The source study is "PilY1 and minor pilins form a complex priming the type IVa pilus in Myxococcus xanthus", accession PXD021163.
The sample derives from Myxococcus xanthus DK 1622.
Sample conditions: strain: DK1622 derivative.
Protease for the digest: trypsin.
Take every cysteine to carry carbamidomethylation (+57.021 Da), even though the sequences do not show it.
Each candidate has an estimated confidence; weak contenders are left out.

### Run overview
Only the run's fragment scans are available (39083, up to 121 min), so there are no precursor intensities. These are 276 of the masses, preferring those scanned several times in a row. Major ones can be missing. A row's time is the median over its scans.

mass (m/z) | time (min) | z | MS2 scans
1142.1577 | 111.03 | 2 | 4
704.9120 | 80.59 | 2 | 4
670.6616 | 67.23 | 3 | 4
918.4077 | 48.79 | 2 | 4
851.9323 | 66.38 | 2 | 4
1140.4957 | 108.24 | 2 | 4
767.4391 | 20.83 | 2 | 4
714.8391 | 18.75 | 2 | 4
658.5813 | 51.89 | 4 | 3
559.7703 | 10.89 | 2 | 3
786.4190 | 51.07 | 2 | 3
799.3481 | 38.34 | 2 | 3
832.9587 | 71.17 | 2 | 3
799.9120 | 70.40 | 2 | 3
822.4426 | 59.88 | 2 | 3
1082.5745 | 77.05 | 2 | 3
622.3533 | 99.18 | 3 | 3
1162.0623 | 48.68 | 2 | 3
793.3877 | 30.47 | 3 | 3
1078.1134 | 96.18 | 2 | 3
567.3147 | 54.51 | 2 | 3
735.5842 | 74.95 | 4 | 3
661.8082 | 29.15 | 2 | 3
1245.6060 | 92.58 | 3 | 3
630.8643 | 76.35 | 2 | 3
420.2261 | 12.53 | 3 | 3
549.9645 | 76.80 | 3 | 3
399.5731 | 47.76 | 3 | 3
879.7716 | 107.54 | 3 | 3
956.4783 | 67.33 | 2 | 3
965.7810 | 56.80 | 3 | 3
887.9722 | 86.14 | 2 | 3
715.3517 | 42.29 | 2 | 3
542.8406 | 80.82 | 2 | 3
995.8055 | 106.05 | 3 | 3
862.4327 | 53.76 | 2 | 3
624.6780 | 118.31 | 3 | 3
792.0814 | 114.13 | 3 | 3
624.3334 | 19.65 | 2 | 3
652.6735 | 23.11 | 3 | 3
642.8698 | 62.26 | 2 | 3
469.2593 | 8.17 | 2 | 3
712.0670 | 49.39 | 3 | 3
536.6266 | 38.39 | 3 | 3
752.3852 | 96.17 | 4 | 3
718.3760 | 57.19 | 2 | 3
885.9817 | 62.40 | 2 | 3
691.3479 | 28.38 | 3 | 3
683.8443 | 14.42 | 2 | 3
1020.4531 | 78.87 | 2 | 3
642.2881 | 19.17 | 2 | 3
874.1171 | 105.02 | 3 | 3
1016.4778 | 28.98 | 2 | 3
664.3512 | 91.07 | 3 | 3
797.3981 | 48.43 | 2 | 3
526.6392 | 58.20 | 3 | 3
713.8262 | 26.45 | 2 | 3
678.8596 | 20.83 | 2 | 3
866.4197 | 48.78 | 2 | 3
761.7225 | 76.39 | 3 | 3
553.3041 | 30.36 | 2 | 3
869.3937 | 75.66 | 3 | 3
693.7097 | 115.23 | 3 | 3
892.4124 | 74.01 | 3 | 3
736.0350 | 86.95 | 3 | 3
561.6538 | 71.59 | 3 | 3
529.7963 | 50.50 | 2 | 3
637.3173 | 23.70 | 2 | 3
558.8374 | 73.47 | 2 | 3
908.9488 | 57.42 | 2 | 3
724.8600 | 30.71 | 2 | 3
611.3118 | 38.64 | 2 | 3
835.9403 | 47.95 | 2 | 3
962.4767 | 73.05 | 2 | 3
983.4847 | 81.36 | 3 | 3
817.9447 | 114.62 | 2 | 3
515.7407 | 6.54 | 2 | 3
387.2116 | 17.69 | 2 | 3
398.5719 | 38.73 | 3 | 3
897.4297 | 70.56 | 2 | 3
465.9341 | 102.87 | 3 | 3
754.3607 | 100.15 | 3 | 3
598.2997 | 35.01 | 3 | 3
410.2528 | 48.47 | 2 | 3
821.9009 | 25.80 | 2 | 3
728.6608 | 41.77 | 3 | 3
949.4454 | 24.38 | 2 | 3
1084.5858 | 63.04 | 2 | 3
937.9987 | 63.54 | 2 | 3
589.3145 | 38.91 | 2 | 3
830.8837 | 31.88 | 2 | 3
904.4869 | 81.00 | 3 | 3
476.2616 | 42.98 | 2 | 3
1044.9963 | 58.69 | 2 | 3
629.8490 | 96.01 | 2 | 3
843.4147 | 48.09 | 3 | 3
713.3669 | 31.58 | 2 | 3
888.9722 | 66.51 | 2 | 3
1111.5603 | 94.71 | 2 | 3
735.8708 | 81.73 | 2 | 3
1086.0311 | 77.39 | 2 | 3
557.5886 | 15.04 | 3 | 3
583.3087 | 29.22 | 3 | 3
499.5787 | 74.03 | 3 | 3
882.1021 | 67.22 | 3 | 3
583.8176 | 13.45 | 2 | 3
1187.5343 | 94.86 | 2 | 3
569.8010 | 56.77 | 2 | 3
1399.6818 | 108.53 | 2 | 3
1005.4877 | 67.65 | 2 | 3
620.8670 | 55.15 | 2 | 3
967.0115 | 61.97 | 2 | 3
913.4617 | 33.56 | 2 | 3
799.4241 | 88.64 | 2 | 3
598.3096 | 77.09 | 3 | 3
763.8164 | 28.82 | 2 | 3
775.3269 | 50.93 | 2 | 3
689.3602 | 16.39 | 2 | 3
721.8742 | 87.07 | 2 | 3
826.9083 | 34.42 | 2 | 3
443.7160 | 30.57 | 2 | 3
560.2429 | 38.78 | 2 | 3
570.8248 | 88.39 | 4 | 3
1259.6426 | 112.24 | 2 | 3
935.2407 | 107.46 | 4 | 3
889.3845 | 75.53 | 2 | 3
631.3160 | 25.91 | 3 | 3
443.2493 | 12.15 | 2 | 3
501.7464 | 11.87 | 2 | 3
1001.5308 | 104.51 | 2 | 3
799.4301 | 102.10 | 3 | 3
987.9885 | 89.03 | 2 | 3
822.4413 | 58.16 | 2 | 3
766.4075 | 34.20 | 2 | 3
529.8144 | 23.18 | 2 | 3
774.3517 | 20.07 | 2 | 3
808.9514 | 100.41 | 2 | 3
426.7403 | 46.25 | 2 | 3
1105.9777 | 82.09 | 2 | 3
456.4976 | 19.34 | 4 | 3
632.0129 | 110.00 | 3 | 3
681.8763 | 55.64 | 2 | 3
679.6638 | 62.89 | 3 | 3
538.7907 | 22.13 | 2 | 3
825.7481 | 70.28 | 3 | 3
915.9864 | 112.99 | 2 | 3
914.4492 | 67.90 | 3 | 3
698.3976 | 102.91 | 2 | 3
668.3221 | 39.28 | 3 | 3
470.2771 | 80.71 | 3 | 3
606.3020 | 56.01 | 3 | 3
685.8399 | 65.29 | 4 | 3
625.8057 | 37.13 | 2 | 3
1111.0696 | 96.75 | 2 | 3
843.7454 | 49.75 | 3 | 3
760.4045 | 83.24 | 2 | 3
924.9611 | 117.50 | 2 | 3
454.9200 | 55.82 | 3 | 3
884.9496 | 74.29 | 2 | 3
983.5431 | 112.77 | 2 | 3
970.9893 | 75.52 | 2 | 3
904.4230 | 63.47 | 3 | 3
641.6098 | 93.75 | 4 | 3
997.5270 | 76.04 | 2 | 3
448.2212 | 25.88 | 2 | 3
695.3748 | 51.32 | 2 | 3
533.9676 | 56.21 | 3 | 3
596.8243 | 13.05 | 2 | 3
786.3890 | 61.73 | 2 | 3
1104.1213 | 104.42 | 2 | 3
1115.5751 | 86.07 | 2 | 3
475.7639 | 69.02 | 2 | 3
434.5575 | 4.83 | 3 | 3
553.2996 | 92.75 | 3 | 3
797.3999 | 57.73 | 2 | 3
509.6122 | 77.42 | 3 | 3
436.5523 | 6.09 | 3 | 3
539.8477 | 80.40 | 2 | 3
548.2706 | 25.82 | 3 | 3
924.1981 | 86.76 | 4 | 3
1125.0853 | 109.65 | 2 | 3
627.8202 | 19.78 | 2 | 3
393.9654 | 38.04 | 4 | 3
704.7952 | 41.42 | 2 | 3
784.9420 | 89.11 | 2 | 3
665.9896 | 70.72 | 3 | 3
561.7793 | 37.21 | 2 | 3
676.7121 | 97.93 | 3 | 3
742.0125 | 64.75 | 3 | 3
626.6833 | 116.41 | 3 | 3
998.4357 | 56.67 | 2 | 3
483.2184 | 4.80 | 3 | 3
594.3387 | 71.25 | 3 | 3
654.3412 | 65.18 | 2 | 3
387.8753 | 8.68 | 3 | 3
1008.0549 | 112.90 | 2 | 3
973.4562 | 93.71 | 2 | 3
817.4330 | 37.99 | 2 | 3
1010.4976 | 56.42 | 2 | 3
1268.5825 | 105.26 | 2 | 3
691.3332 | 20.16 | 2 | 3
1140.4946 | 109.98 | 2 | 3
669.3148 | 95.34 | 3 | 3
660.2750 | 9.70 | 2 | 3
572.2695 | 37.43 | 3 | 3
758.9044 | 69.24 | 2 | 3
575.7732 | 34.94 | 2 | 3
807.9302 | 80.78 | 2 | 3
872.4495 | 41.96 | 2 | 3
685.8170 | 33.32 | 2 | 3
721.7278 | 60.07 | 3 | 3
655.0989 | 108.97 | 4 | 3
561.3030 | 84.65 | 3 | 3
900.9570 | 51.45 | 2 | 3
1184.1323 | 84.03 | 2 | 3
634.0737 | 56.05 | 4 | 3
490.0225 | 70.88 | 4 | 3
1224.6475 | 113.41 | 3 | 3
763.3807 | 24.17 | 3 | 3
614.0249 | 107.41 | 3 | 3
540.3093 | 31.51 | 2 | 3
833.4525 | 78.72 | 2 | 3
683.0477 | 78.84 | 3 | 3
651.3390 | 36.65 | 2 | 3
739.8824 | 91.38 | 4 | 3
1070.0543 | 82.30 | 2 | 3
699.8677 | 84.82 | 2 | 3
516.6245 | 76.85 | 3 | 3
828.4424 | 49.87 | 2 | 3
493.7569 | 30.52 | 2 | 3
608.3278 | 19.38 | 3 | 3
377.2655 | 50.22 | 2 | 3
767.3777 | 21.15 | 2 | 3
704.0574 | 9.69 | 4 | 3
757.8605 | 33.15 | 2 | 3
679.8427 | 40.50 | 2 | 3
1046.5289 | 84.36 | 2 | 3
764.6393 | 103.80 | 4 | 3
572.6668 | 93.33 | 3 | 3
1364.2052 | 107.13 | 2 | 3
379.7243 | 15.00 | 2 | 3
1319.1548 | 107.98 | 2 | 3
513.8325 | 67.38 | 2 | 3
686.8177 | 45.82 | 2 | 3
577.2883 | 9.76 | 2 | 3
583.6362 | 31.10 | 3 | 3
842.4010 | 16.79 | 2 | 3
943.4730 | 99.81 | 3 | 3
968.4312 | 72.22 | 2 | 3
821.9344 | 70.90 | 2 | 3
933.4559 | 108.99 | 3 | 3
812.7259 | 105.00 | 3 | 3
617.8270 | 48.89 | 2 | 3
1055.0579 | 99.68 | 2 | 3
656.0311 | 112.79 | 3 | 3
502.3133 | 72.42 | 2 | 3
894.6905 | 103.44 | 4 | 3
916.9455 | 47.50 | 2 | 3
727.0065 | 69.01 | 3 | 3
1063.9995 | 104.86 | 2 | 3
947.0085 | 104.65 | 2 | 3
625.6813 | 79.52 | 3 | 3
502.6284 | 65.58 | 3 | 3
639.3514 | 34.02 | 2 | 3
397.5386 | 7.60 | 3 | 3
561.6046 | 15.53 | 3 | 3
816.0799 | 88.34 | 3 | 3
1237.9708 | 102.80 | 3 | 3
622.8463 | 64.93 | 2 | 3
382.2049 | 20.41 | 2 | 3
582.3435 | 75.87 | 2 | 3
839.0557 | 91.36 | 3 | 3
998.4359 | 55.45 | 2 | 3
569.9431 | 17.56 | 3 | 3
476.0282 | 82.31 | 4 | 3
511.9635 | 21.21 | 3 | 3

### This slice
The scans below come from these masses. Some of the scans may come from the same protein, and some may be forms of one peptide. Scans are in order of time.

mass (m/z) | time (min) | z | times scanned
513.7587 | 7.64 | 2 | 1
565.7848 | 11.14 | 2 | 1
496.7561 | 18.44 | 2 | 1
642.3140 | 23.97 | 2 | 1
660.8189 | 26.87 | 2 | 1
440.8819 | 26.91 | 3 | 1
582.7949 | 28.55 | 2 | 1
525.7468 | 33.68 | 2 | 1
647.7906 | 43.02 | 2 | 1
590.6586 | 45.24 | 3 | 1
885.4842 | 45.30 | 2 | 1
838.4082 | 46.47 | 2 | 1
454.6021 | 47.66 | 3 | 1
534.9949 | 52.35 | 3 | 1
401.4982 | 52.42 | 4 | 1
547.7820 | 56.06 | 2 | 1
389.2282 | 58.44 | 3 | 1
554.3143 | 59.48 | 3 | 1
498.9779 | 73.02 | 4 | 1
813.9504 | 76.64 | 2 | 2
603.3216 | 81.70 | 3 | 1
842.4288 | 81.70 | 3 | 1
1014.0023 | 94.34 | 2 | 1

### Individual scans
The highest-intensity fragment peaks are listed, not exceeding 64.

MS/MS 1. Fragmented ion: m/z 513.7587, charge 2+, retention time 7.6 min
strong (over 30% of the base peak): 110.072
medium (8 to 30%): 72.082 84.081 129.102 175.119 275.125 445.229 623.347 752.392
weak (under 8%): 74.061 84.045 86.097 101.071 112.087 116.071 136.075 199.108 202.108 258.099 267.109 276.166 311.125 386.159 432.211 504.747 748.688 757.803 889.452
Best hit: HHEALYTR
Conf.: 99%
Assigned peaks:
110.072 → H immonium
752.392 → y(6)
175.119 → y(1)
275.125 → b(2)
623.347 → y(5)
445.229 → y(7)^2
86.097 → L/I immonium
889.452 → y(7)
112.087 → R-NH3 immonium
136.075 → Y immonium
276.166 → y(2)
386.159 → b(3)-H2O
84.045 → E-H2O immonium
74.061 → T immonium
267.109 → HE internal

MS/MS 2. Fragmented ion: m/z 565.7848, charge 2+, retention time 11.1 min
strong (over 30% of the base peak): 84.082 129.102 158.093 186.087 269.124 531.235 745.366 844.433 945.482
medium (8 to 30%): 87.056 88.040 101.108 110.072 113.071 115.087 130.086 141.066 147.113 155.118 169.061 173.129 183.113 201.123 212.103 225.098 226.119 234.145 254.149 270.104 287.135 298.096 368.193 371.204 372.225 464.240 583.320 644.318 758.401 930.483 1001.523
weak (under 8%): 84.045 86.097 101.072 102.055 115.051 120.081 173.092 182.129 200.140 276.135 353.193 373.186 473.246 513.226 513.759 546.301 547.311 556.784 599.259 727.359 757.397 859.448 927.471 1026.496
Best hit: NATVTICHSK
Conf.: 50%
Alternative assignments: NATVTLCHSK (prob. 50%)
Leucine and isoleucine cannot be told apart here.
Assigned peaks under the best match:
158.093 → a(2)
84.082 → K-NH3 immonium
129.102 → y(1)-H2O
745.366 → y(6)
186.087 → b(2)
269.124 → b(3)-H2O
844.433 → y(7)
945.482 → y(8)
531.235 → y(4)
173.129 → TV-CO internal
371.204 → y(3)
287.135 → b(3)
644.318 → y(5)
147.113 → y(1)
225.098 → HS internal
234.145 → y(2)
110.072 → H immonium
298.096 → CH internal
368.193 → b(4)-H2O
87.056 → a(1)
201.123 → TV internal
130.086 → y(1)-NH3
101.108 → K immonium
183.113 → TV-H2O internal
270.104 → CH-CO internal
464.240 → y(8)-H2O^2
169.061 → b(2)-NH3
556.784 → precursor-H2O^2
727.359 → y(6)-H2O
927.471 → y(8)-H2O
173.092 → AT internal
86.097 → L/I immonium
373.186 → y(6)^2
353.193 → y(3)-H2O
513.226 → y(4)-H2O
473.246 → y(8)^2
Further peaks fit a co-eluting peptide: KAAFQPNPQK, 2+, precursor 564.81. Ions: b(2) 200.140, y(3) 372.225, b(5) 546.301, y(5) 583.320, b(7) 757.397

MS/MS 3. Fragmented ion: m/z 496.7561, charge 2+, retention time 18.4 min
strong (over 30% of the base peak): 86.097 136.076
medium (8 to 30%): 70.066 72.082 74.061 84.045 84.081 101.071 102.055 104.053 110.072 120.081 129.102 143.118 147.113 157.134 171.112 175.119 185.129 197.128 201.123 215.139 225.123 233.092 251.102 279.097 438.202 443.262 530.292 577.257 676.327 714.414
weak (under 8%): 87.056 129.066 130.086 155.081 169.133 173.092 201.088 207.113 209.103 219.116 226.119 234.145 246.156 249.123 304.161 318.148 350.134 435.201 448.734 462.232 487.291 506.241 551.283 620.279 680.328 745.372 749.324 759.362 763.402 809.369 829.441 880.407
Best hit: YDAISPQAK
Conf.: 99%
Assigned peaks:
86.097 → L/I immonium
136.076 → Y immonium
70.066 → P immonium
129.102 → y(1)-H2O
279.097 → b(2)
443.262 → y(4)
84.081 → K-NH3 immonium
84.045 → Q-NH3 immonium
530.292 → y(5)
251.102 → a(2)
101.071 → Q immonium
201.123 → y(2)-NH3
147.113 → y(1)
714.414 → y(7)
350.134 → b(3)
130.086 → y(1)-NH3
829.441 → y(8)
Further peaks fit a co-eluting peptide: GIM(ox)VDSEAR, 2+, precursor 497.24. Ions: b(2) 171.112, y(1) 175.119, y(2) 246.156, b(3) 318.148, y(4) 462.232, y(5) 577.257, y(6) 676.327

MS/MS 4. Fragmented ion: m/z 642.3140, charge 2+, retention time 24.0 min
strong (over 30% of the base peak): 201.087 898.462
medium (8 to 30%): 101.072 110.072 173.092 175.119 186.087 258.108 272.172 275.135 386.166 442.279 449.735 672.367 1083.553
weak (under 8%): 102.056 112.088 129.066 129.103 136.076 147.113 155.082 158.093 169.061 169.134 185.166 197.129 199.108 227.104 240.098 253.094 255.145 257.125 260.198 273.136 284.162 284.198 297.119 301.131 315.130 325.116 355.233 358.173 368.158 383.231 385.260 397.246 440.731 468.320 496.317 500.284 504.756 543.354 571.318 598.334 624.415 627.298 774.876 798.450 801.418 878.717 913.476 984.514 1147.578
Best hit: AEGQPETEGIPR
Conf.: 99%
Assigned peaks:
898.462 → y(8)
201.087 → b(2)
173.092 → a(2)
272.172 → y(2)
449.735 → y(8)^2
175.119 → y(1)
672.367 → y(6)
186.087 → GQ internal
442.279 → y(4)
386.166 → b(4)
258.108 → b(3)
1083.553 → y(10)
101.072 → Q immonium
102.056 → E immonium
315.130 → EGQ internal
227.104 → PE internal
358.173 → a(4)
255.145 → y(2)-NH3
504.756 → y(9)-H2O^2
801.418 → y(7)
571.318 → y(5)
368.158 → b(4)-H2O
297.119 → EGQ-H2O internal
440.731 → y(8)-H2O^2
158.093 → y(1)-NH3
199.108 → PE-CO internal
627.298 → PETEGI internal
385.260 → y(3)
112.088 → R-NH3 immonium
240.098 → b(3)-H2O
Further peaks fit a co-eluting peptide: HYADQGIPVER, 2+, precursor 642.82. Ions: b(2) 301.131, y(4) 500.284, y(7) 798.450, y(8) 913.476, y(9) 984.514, y(10) 1147.578

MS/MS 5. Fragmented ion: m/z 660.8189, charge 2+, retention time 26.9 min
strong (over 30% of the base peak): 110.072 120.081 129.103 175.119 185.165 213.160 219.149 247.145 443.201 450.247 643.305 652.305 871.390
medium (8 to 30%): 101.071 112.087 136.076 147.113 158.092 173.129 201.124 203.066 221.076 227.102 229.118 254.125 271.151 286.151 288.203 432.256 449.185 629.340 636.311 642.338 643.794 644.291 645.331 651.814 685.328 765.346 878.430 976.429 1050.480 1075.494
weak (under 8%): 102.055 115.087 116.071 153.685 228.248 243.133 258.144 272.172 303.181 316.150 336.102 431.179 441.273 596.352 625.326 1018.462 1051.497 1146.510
Best hit: NRGDIEADFQR
Conf.: 99%
Assigned peaks:
175.119 → y(1)
871.390 → b(8)
450.247 → y(3)
120.081 → F immonium
652.305 → precursor-NH3^2
443.201 → b(4)
878.430 → y(7)
201.124 → DI-CO internal
765.346 → y(6)
1050.480 → y(9)
636.311 → y(5)
271.151 → b(2)
254.125 → b(2)-NH3
685.328 → b(6)
286.151 → y(2)-NH3
101.071 → Q immonium
229.118 → DI internal
158.092 → y(1)-NH3
112.087 → R-NH3 immonium
651.814 → precursor-H2O^2
976.429 → y(8)-NH3
1146.510 → b(10)
102.055 → E immonium
1018.462 → b(9)
243.133 → IE internal
303.181 → y(2)

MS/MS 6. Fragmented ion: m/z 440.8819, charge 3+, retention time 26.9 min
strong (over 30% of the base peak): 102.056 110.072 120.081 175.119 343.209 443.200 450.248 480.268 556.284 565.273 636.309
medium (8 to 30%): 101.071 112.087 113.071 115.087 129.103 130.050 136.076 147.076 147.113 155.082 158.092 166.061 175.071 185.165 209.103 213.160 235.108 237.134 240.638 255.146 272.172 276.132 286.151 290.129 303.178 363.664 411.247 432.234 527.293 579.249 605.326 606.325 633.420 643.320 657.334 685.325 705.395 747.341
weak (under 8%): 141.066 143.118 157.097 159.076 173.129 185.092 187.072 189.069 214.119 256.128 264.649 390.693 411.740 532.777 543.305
The same neutral mass as scan 5, at another charge and at about the same time. Recurring here: scan 5's b(4), b(6), y(1), y(2), y(3) and y(5).
Best hit: NRGDIEADFQR
Conf.: 99%
Assigned peaks:
443.200 → b(4)
175.119 → y(1)
120.081 → F immonium
102.056 → E immonium
556.284 → b(5)
450.248 → y(3)
636.309 → y(5)
565.273 → y(4)
685.325 → b(6)
432.234 → y(3)-H2O
303.178 → y(2)
158.092 → y(1)-NH3
112.087 → R-NH3 immonium
286.151 → y(2)-NH3
657.334 → a(6)
101.071 → Q immonium
747.341 → y(6)-H2O

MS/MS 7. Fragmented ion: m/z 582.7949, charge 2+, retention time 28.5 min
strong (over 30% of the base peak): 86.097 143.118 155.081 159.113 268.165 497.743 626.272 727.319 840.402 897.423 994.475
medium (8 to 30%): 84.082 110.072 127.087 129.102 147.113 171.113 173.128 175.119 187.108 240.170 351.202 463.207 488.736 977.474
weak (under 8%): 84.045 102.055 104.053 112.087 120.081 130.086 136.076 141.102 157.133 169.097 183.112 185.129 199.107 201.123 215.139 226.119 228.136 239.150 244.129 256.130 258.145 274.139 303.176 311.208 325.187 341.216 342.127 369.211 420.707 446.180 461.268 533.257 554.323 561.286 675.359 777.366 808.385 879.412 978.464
Best hit: VAPGLTYCQR
Conf.: 99%
Assigned peaks:
155.081 → PG internal
897.423 → y(7)
727.319 → y(5)
497.743 → y(8)^2
86.097 → L/I immonium
626.272 → y(4)
268.165 → b(3)
143.118 → a(2)
994.475 → y(8)
840.402 → y(6)
175.119 → y(1)
463.207 → y(3)
127.087 → PG-CO internal
171.113 → b(2)
488.736 → y(8)-H2O^2
240.170 → a(3)
369.211 → PGLT internal
136.076 → Y immonium
141.102 → AP-CO internal
303.176 → y(2)
879.412 → y(7)-H2O
169.097 → AP internal
84.045 → Q-NH3 immonium
226.119 → APG internal
446.180 → y(3)-NH3
215.139 → LT internal
325.187 → b(4)
533.257 → y(9)^2
112.087 → R-NH3 immonium
420.707 → y(6)^2

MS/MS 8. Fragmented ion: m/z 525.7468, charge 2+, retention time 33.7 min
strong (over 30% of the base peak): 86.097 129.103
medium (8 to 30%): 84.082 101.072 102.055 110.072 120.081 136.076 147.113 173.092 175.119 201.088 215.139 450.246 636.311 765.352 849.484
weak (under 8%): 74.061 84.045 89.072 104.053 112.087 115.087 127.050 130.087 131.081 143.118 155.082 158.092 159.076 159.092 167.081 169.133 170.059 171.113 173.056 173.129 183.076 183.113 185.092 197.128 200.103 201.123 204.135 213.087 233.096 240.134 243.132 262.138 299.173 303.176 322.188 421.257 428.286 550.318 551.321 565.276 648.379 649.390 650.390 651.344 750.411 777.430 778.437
Compared with scan 5, this peptide measures about 270.14 Da lighter. Shared peaks include that scan's y(1), y(2), y(3), y(5) and y(6). Moved by the same mass: that scan's b(4) to 173.056 (b(2) here).
Best hit: GDIEADFQR
Conf.: 99%
Assigned peaks:
86.097 → L/I immonium
175.119 → y(1)
636.311 → y(5)
765.352 → y(6)
102.055 → E immonium
120.081 → F immonium
101.072 → Q immonium
450.246 → y(3)
84.045 → E-H2O immonium
112.087 → R-NH3 immonium
565.276 → y(4)
158.092 → y(1)-NH3
173.056 → b(2)
303.176 → y(2)

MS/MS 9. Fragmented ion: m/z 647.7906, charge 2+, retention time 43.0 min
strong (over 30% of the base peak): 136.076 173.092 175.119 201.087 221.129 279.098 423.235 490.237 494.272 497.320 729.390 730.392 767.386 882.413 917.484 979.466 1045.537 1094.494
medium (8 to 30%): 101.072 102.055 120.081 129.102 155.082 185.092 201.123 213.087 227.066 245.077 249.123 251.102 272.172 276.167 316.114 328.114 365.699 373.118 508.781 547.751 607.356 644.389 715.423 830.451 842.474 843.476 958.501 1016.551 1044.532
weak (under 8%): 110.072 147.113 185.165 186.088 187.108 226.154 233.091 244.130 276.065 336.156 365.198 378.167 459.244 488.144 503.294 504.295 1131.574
Best hit: AEDPDCLAFTR
Conf.: 99%
Assigned peaks:
979.466 → y(8)
221.129 → FT-CO internal
173.092 → a(2)
201.087 → b(2)
490.237 → y(8)^2
494.272 → y(4)
767.386 → y(6)
882.413 → y(7)
1094.494 → y(9)
175.119 → y(1)
423.235 → y(3)
316.114 → b(3)
249.123 → FT internal
607.356 → y(5)
213.087 → DP internal
120.081 → F immonium
185.092 → DP-CO internal
102.055 → E immonium
276.167 → y(2)
245.077 → ED internal
373.118 → PDC internal
328.114 → DPD internal
227.066 → ED-H2O internal
547.751 → y(9)^2
276.065 → DC internal
488.144 → DPDC internal
Further peaks fit a co-eluting peptide: YDVSDAFPKPR, 2+, precursor 647.83. Ions: y(2) 272.172, b(2) 279.098, b(3) 378.167, y(4) 497.320, y(5) 644.389, y(6) 715.423, y(7) 830.451, y(8) 917.484, y(9) 1016.551, y(10) 1131.574

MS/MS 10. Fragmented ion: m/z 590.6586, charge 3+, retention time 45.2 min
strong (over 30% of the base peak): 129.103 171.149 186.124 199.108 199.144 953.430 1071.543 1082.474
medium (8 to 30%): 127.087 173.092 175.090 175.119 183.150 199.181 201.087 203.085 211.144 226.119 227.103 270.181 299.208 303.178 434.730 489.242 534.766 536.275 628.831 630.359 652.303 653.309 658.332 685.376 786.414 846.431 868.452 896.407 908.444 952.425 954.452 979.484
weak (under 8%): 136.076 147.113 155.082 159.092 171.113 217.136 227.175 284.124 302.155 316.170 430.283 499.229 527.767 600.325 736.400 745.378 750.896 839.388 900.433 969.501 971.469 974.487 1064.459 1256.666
Best hit: VVAMLGKPQTDAELAAR
Conf.: 99%
Assigned peaks:
1071.543 → y(10)
171.149 → a(2)
199.144 → b(2)
175.119 → y(1)
786.414 → y(15)^2
270.181 → b(3)
536.275 → y(10)^2
846.431 → y(8)
299.208 → LGK internal
630.359 → y(6)
628.831 → y(12)^2
685.376 → y(13)^2
302.155 → VAM internal
600.325 → y(11)^2
750.896 → y(14)^2
1256.666 → y(12)
745.378 → y(7)
316.170 → AML internal
527.767 → y(10)-NH3^2
974.487 → y(9)

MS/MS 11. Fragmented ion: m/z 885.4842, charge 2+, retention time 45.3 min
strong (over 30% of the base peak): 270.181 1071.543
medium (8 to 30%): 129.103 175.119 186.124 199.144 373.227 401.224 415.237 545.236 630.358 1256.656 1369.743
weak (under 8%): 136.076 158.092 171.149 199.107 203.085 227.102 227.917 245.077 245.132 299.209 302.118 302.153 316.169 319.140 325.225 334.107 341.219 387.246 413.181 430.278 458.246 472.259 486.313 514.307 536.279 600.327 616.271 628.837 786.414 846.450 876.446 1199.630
Same neutral mass as scan 10, in a different charge state and at about the same time. The peaks in common include that scan's y(1), y(6), y(10), y(10)^2, y(11)^2, y(12), y(12)^2 and y(15)^2.
Best hit: VVAMLGKPQTDAELAAR
Conf.: 99%
Assigned peaks:
1071.543 → y(10)
270.181 → b(3)
1256.656 → y(12)
186.124 → GK internal
401.224 → b(4)
199.144 → b(2)
373.227 → a(4)
415.237 → VAML internal
630.358 → y(6)
1369.743 → y(13)
175.119 → y(1)
299.209 → LGK internal
302.153 → VAM internal
514.307 → b(5)
171.149 → a(2)
600.327 → y(11)^2
1199.630 → y(11)
203.085 → AM internal
628.837 → y(12)^2
786.414 → y(15)^2
486.313 → a(5)
536.279 → y(10)^2
316.169 → AML internal
245.132 → ML internal
430.278 → y(4)
158.092 → y(1)-NH3

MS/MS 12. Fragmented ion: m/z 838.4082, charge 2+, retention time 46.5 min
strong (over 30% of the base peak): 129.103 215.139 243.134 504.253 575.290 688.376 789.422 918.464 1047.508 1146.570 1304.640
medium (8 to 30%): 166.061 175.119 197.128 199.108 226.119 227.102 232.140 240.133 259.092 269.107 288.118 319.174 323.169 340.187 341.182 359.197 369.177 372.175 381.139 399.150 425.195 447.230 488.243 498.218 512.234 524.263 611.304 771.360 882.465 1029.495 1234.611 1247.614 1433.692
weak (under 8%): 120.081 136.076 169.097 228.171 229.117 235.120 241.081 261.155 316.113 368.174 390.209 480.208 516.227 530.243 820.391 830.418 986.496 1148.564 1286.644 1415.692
Best hit: IEEGTVEETLAGGASGR
Conf.: 99%
Assigned peaks:
1047.508 → y(11)
504.253 → y(6)
575.290 → y(7)
243.134 → b(2)
215.139 → a(2)
789.422 → y(9)
918.464 → y(10)
1146.570 → y(12)
688.376 → y(8)
1304.640 → y(14)
1433.692 → y(15)
447.230 → y(5)
319.174 → y(3)
175.119 → y(1)
1247.614 → y(13)
232.140 → y(2)
512.234 → b(5)-H2O
611.304 → b(6)-H2O
288.118 → EGT internal
372.175 → b(3)
1029.495 → y(11)-H2O
259.092 → EE internal
524.263 → y(11)^2
229.117 → VE internal
1415.692 → y(15)-H2O
390.209 → y(4)
241.081 → EE-H2O internal
530.243 → b(5)
316.113 → EEG internal
1286.644 → y(14)-H2O

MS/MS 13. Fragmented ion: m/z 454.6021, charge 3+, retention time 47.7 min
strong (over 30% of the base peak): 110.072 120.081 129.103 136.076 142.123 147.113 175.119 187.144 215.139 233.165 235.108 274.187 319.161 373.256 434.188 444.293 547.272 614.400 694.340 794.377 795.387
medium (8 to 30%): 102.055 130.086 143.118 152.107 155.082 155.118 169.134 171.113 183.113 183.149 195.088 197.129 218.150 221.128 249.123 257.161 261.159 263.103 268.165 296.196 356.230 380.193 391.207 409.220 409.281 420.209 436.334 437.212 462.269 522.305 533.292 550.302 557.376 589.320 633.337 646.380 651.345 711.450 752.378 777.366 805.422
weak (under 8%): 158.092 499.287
Best hit: LEHGLTPGLAVVR
Conf.: 99%
Assigned peaks:
444.293 → y(4)
614.400 → y(6)
175.119 → y(1)
373.256 → y(3)
215.139 → a(2)
110.072 → H immonium
274.187 → y(2)
356.230 → y(7)^2
651.345 → b(6)
805.422 → b(8)
711.450 → y(7)
557.376 → y(5)
550.302 → b(5)
257.161 → y(2)-NH3
633.337 → b(6)-H2O
437.212 → b(4)
102.055 → E immonium
380.193 → b(3)
409.220 → a(4)
522.305 → a(5)
268.165 → PGL internal
158.092 → y(1)-NH3

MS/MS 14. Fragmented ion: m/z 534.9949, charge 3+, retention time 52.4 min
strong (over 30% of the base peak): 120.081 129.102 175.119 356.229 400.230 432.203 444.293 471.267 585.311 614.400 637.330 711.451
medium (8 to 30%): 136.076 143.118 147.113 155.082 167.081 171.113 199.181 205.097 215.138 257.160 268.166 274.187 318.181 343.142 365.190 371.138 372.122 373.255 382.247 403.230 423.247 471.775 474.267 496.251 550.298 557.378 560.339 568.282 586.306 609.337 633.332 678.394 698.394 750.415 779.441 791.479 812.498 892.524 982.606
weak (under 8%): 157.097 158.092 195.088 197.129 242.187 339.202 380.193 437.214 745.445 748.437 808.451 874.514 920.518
Relative to scan 13, this peptide measures about 241.18 Da heavier. The peaks in common include that scan's y(1), y(2), y(3), y(4), y(5), y(6), y(7) and y(7)^2. Shifted by that mass: that scan's b(4) to 678.394 (b(6) here), b(5) to 791.479 (b(7) here), b(6) to 892.524 (b(8) here).
Best hit: LKLEHGLTPGLAVVR
Conf.: 99%
Assigned peaks:
711.451 → y(7)
356.229 → y(7)^2
614.400 → y(6)
444.293 → y(4)
175.119 → y(1)
557.378 → y(5)
373.255 → y(3)
812.498 → y(8)
892.524 → b(8)
982.606 → y(10)
560.339 → y(11)^2
678.394 → b(6)
268.166 → PGL internal
791.479 → b(7)
274.187 → y(2)
257.160 → y(2)-NH3
874.514 → b(8)-H2O
380.193 → LEH internal
437.214 → LEHG internal
158.092 → y(1)-NH3
745.445 → y(14)^2
242.187 → b(2)
339.202 → PGLA internal
Further peaks fit a co-eluting peptide: FGLIYAGAQK, 2+, precursor 534.30. Ions: y(1) 147.113, b(2) 205.097, b(3) 318.181, y(4) 403.230, y(5) 474.267, y(6) 637.330, y(7) 750.415, y(9) 920.518

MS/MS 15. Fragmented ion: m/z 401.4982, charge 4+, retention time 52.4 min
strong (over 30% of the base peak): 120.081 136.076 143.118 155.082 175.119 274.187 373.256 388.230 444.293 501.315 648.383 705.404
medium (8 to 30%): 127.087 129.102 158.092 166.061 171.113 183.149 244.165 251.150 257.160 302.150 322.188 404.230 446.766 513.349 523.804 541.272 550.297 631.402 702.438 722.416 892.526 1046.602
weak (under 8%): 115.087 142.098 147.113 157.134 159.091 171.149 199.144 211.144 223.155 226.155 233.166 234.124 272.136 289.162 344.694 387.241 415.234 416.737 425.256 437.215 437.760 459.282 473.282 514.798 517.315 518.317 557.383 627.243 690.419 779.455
The same neutral mass as scan 14, in a different charge state and at about the same time. The peaks in common include scan 14's b(8), y(1), y(2), y(3), y(4) and y(5).
Best hit: LKLEHGLTPGLAVVR
Conf.: 90%
Assigned peaks:
444.293 → y(4)
175.119 → y(1)
373.256 → y(3)
274.187 → y(2)
523.804 → b(10)^2
446.766 → b(8)^2
257.160 → y(2)-NH3
1046.602 → b(10)
158.092 → y(1)-NH3
892.526 → b(8)
437.215 → LEHG internal
514.798 → b(10)-H2O^2
387.241 → b(7)-H2O^2
557.383 → y(5)
437.760 → b(8)-H2O^2

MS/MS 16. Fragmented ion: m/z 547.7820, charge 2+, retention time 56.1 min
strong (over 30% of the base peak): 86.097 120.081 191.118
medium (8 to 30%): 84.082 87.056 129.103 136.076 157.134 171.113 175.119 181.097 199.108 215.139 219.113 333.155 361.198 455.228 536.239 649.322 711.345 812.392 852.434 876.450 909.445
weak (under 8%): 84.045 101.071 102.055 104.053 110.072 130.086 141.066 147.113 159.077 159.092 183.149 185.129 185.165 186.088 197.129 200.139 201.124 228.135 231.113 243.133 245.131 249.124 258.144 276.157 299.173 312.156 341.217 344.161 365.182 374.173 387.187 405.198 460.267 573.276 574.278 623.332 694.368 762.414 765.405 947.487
Best hit: FANLLMEEK
Conf.: 99%
Assigned peaks:
120.081 → F immonium
86.097 → L/I immonium
191.118 → a(2)
129.103 → y(1)-H2O
219.113 → b(2)
536.239 → y(4)
84.082 → K-NH3 immonium
649.322 → y(5)
876.450 → y(7)
333.155 → b(3)
87.056 → N immonium
276.157 → y(2)
147.113 → y(1)
947.487 → y(8)
258.144 → y(2)-H2O
84.045 → E-H2O immonium
387.187 → y(3)-H2O
102.055 → E immonium
200.139 → NL-CO internal
341.217 → NLL internal
762.414 → y(6)
405.198 → y(3)
228.135 → NL internal
130.086 → y(1)-NH3
104.053 → M immonium
245.131 → LM internal
299.173 → ANL internal
186.088 → AN internal
374.173 → LME internal

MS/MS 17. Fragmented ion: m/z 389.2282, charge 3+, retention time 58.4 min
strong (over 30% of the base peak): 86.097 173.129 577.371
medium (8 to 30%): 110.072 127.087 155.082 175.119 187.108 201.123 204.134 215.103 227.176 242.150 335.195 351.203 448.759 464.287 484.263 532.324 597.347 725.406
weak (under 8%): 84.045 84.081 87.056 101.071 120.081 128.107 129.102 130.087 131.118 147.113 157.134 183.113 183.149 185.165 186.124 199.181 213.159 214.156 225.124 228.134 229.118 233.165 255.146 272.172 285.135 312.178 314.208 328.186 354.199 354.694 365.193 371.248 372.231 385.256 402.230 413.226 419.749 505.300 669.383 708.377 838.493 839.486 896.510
Best hit: LDVLQLATHR
Conf.: 99%
Assigned peaks:
86.097 → L/I immonium
201.123 → a(2)
110.072 → H immonium
597.347 → y(5)
484.263 → y(4)
175.119 → y(1)
725.406 → y(6)
413.226 → y(3)
229.118 → b(2)
101.071 → Q immonium
84.045 → Q-NH3 immonium
838.493 → y(7)
328.186 → b(3)
354.694 → y(6)-NH3^2
708.377 → y(6)-NH3
354.199 → y(6)-H2O^2
312.178 → y(2)
419.749 → y(7)^2
Further peaks fit a co-eluting peptide: SIILFGK, 2+, precursor 389.25. Ions: y(1) 147.113, y(2) 204.134, b(3) 314.208, y(3) 351.203, y(4) 464.287, y(5) 577.371

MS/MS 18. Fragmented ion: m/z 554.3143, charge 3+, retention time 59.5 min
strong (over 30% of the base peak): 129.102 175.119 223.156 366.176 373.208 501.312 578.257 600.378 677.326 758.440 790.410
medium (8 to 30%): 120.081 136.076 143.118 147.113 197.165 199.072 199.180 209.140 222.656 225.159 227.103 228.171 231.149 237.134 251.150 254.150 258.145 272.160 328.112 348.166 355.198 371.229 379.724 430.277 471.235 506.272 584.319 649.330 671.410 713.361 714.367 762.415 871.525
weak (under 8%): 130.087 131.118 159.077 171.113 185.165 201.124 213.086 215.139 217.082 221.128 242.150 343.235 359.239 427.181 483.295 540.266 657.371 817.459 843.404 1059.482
Best hit: HIDPDVIISAVKPEK
Conf.: 99%
Assigned peaks:
677.326 → b(6)
129.102 → y(1)-H2O
373.208 → y(3)
758.440 → y(7)
790.410 → b(7)
578.257 → b(5)
366.176 → b(3)
600.378 → y(5)
223.156 → a(2)
871.525 → y(8)
251.150 → b(2)
147.113 → y(1)
671.410 → y(6)
649.330 → a(6)
254.150 → ISA-H2O internal
228.171 → VK internal
348.166 → b(3)-H2O
258.145 → y(2)-H2O
272.160 → ISA internal
379.724 → y(7)^2
371.229 → ISAV internal
328.112 → DPD internal
762.415 → a(7)
355.198 → y(3)-H2O
227.103 → PE internal
143.118 → AV-CO internal
213.086 → DP internal
201.124 → IS internal
427.181 → DPDV internal
130.087 → y(1)-NH3
483.295 → y(4)-H2O
159.077 → SA internal
171.113 → AV internal
242.150 → y(4)-H2O^2
Further peaks fit a co-eluting peptide: HVYALEESEVAALAR, 3+, precursor 553.29. Ions: y(1) 175.119, b(2) 237.134, y(3) 359.239, y(4) 430.277, b(4) 471.235, y(5) 501.312, b(5) 584.319, b(6) 713.361

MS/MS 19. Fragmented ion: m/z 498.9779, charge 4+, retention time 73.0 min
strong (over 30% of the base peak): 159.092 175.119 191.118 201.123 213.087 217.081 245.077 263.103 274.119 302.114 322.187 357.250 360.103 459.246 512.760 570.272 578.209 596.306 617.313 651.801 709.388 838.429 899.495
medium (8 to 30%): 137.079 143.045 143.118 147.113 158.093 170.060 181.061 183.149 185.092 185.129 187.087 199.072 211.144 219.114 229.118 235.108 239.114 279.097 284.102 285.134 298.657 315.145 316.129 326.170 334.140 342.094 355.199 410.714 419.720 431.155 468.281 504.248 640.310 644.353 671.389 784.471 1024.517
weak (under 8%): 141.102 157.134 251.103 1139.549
Best hit: AFDEDLYDWELHHFR
Conf.: 99%
Assigned peaks:
459.246 → y(3)
596.306 → y(4)
159.092 → W immonium
191.118 → a(2)
570.272 → y(8)^2
360.103 → DED internal
709.388 → y(5)
175.119 → y(1)
245.077 → DE internal
274.119 → DW-CO internal
322.187 → y(2)
838.429 → y(6)
512.760 → y(7)^2
217.081 → DE-CO internal
302.114 → DW internal
201.123 → DL-CO internal
651.801 → y(9)^2
263.103 → FD internal
578.209 → b(5)
219.114 → b(2)
334.140 → b(3)
410.714 → y(6)-H2O^2
298.657 → y(4)^2
229.118 → DL internal
431.155 → DWE internal
355.199 → y(5)^2
504.248 → y(7)-NH3^2
279.097 → YD internal
316.129 → b(3)-H2O
1024.517 → y(7)
419.720 → y(6)^2
235.108 → FD-CO internal
158.093 → y(1)-NH3
342.094 → DED-H2O internal
285.134 → HF internal
1139.549 → y(8)
251.103 → YD-CO internal

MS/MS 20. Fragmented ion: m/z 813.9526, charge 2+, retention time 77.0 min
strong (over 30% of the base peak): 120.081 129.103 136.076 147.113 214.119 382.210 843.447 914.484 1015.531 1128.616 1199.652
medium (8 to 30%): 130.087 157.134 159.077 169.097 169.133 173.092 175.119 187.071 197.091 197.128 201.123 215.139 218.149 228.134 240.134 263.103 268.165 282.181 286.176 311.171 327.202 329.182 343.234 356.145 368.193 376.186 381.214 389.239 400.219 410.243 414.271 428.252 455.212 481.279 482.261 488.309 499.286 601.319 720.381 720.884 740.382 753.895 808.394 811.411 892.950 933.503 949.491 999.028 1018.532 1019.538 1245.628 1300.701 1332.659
Best hit: VNLTAITAPEEVLEK
Conf.: 99%
Assigned peaks:
214.119 → b(2)
1015.531 → y(9)
843.447 → y(7)
1128.616 → y(10)
147.113 → y(1)
129.103 → y(1)-H2O
914.484 → y(8)
1199.652 → y(11)
311.171 → NLT-H2O internal
327.202 → b(3)
1300.701 → y(12)
130.087 → y(1)-NH3
455.212 → PEEV internal
169.097 → AP internal
481.279 → b(5)-H2O
215.139 → LT internal
228.134 → NL internal
410.243 → b(4)-H2O
499.286 → b(5)
268.165 → LTA-H2O internal
197.128 → LT-H2O internal
329.182 → NLT internal
173.092 → TA internal
197.091 → b(2)-NH3
356.145 → PEE internal
400.219 → NLTA internal
428.252 → b(4)
389.239 → y(3)
286.176 → LTA internal
482.261 → b(5)-NH3
488.309 → y(4)

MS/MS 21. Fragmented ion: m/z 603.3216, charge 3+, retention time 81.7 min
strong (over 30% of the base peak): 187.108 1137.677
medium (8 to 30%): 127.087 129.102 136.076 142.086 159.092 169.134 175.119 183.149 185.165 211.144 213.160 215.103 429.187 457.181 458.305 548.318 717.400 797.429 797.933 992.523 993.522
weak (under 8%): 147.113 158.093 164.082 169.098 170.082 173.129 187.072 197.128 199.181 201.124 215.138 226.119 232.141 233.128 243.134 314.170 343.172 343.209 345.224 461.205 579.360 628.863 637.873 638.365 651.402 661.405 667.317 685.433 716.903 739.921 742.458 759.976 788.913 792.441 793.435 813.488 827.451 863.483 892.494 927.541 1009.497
Best hit: DVDGFHPLNAGNLLLGR
Conf.: 99%
Assigned peaks:
187.108 → a(2)
1137.677 → y(11)
175.119 → y(1)
797.933 → y(15)^2 isotope
457.181 → DGFH internal
797.429 → y(15)^2
458.305 → y(4)
211.144 → PL internal
183.149 → PL-CO internal
215.103 → b(2)
927.541 → y(9)
345.224 → y(3)
232.141 → y(2)
788.913 → b(15)^2
742.458 → y(7)
685.433 → y(6)
637.873 → y(12)^2
158.093 → y(1)-NH3
813.488 → y(8)
667.317 → b(13)-NH3^2
739.921 → y(14)^2
Further peaks fit a co-eluting peptide: VLEAMLPYLR, 2+, precursor 602.84. Ions: b(2) 213.160, y(4) 548.318, y(5) 661.405, y(6) 792.441, y(7) 863.483, y(8) 992.523

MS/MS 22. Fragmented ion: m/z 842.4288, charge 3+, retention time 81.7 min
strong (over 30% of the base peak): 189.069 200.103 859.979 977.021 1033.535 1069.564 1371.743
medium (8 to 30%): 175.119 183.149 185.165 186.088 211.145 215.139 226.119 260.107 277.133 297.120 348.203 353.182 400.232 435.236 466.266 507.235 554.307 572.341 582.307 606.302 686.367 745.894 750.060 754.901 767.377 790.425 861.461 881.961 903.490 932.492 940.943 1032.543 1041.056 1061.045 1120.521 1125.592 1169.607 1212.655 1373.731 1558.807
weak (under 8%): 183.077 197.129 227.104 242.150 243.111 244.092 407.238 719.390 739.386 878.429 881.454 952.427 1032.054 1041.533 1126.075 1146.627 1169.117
Best hit: GMAQGQFSPLHPQITAAAIVGMGSR
Conf.: 99%
Assigned peaks:
1371.743 → y(14)
1069.564 → y(21)^2
189.069 → b(2)
1033.535 → y(11)
859.979 → y(17)^2
977.021 → y(19)^2
200.103 → AQ internal
903.490 → y(18)^2
260.107 → b(3)
606.302 → y(6)
175.119 → y(1)
507.235 → y(5)
861.461 → y(9)
226.119 → PQ internal
435.236 → SPLH internal
186.088 → QG internal
790.425 → y(8)
1061.045 → y(21)-NH3^2
348.203 → PLH internal
1032.543 → y(20)-NH3^2
183.149 → PL-CO internal
932.492 → y(10)
686.367 → y(14)^2
745.894 → y(15)-H2O^2
211.145 → PL internal
215.139 → IT internal
1041.056 → y(20)^2
754.901 → y(15)^2
1146.627 → y(12)
197.129 → IT-H2O internal
719.390 → y(7)
1169.117 → y(23)^2
1032.054 → y(20)-H2O^2
242.150 → QI internal

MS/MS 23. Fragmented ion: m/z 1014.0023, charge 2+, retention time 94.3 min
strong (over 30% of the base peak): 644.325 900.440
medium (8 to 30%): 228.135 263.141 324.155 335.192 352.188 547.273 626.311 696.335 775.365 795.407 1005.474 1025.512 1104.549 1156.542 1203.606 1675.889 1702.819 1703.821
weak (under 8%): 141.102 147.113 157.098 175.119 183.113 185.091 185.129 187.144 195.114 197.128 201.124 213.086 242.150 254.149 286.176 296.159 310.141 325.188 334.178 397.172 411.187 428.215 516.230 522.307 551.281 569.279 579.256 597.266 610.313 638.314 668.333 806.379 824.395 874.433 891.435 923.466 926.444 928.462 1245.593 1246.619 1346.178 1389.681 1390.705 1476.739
Best hit: VGAPPESWVVMVMPPDSTK
Conf.: 99%
Assigned peaks:
644.325 → y(6)
900.440 → y(16)^2
775.365 → y(7)
324.155 → PPE internal
1005.474 → y(9)
1104.549 → y(10)
696.335 → PPESWV internal
626.311 → y(6)-H2O
1203.606 → y(11)
1703.821 → y(15) isotope
335.192 → y(3)
228.135 → b(3)
547.273 → y(5)
1702.819 → y(15)
874.433 → y(8)
824.395 → b(8)
1389.681 → y(12)
923.466 → b(9)
1476.739 → y(13)
411.187 → PPES internal
157.098 → b(2)
213.086 → PD internal
597.266 → PPESW internal
147.113 → y(1)
310.141 → PPD internal
551.281 → b(6)
638.314 → b(7)
325.188 → b(4)
397.172 → PPDS internal
891.435 → y(16)-H2O^2
195.114 → PP internal
806.379 → b(8)-H2O
185.091 → PD-CO internal

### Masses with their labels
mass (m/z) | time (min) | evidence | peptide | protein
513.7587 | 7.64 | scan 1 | HHEALYTR | Phosphotransferase (Q1DAQ2)
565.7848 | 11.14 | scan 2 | NATVTICHSK (I or L uncertain) | folD2
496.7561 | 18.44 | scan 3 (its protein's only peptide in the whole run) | YDAISPQAK | Immunity MXAN-0049 protein domain-containing protein (Q1DG94) (rests on one peptide)
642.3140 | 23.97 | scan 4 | AEGQPETEGIPR | rsmG
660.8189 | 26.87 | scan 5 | NRGDIEADFQR | taC
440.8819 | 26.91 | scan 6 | NRGDIEADFQR | taC
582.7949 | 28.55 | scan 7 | VAPGLTYCQR | taC
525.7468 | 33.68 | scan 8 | GDIEADFQR | taC
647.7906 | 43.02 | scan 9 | AEDPDCLAFTR | Phosphotransferase (Q1DAQ2)
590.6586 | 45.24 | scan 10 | VVAMLGKPQTDAELAAR | rsmG
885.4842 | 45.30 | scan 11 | VVAMLGKPQTDAELAAR | rsmG
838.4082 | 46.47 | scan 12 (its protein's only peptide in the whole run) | IEEGTVEETLAGGASGR | Methyltransferase family protein (Q1D1F4) (rests on one peptide)
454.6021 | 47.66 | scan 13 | LEHGLTPGLAVVR | folD2
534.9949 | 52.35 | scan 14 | LKLEHGLTPGLAVVR | folD2
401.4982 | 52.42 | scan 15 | LKLEHGLTPGLAVVR | folD2
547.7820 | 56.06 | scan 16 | FANLLMEEK | taC
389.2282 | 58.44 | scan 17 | LDVLQLATHR | taC
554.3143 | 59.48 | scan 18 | HIDPDVIISAVKPEK | folD2
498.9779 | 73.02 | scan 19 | AFDEDLYDWELHHFR | Phosphotransferase (Q1DAQ2)
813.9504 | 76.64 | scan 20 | VNLTAITAPEEVLEK | rsmG
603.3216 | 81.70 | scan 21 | DVDGFHPLNAGNLLLGR | folD2
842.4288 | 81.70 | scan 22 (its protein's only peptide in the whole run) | GMAQGQFSPLHPQITAAAIVGMGSR | Transcriptional regulator, TetR family (Q1CVZ4) (rests on one peptide)
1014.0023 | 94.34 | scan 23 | VGAPPESWVVMVMPPDSTK | Phosphotransferase (Q1DAQ2)

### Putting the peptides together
- Scans 1, 9, 19 and 23: 4 peptides of Phosphotransferase (MXAN_2042, Q1DAQ2). These scans cover residues 39-57, 119-126 and 141-166 of its 346 residues.
- Scans 2, 13, 14, 15, 18 and 21: 5 peptides of Bifunctional protein FolD 2 (folD2, Q1D7Y2). These scans cover residues 26-40, 104-135 and 183-192 of its 288 residues.
- Scans 4, 10, 11 and 20: 3 peptides of Ribosomal RNA small subunit methyltransferase G (rsmG, Q1CVH7). These scans cover residues 43-57, 130-141 and 170-186 of its 217 residues.
- Scans 5, 6, 7, 8, 16 and 17: 5 peptides of Polyketide TA biosynthesis protein TaC (taC, Q1D5E5). These scans cover residues 18-27, 34-42, 272-282 and 284-293 of its 420 residues.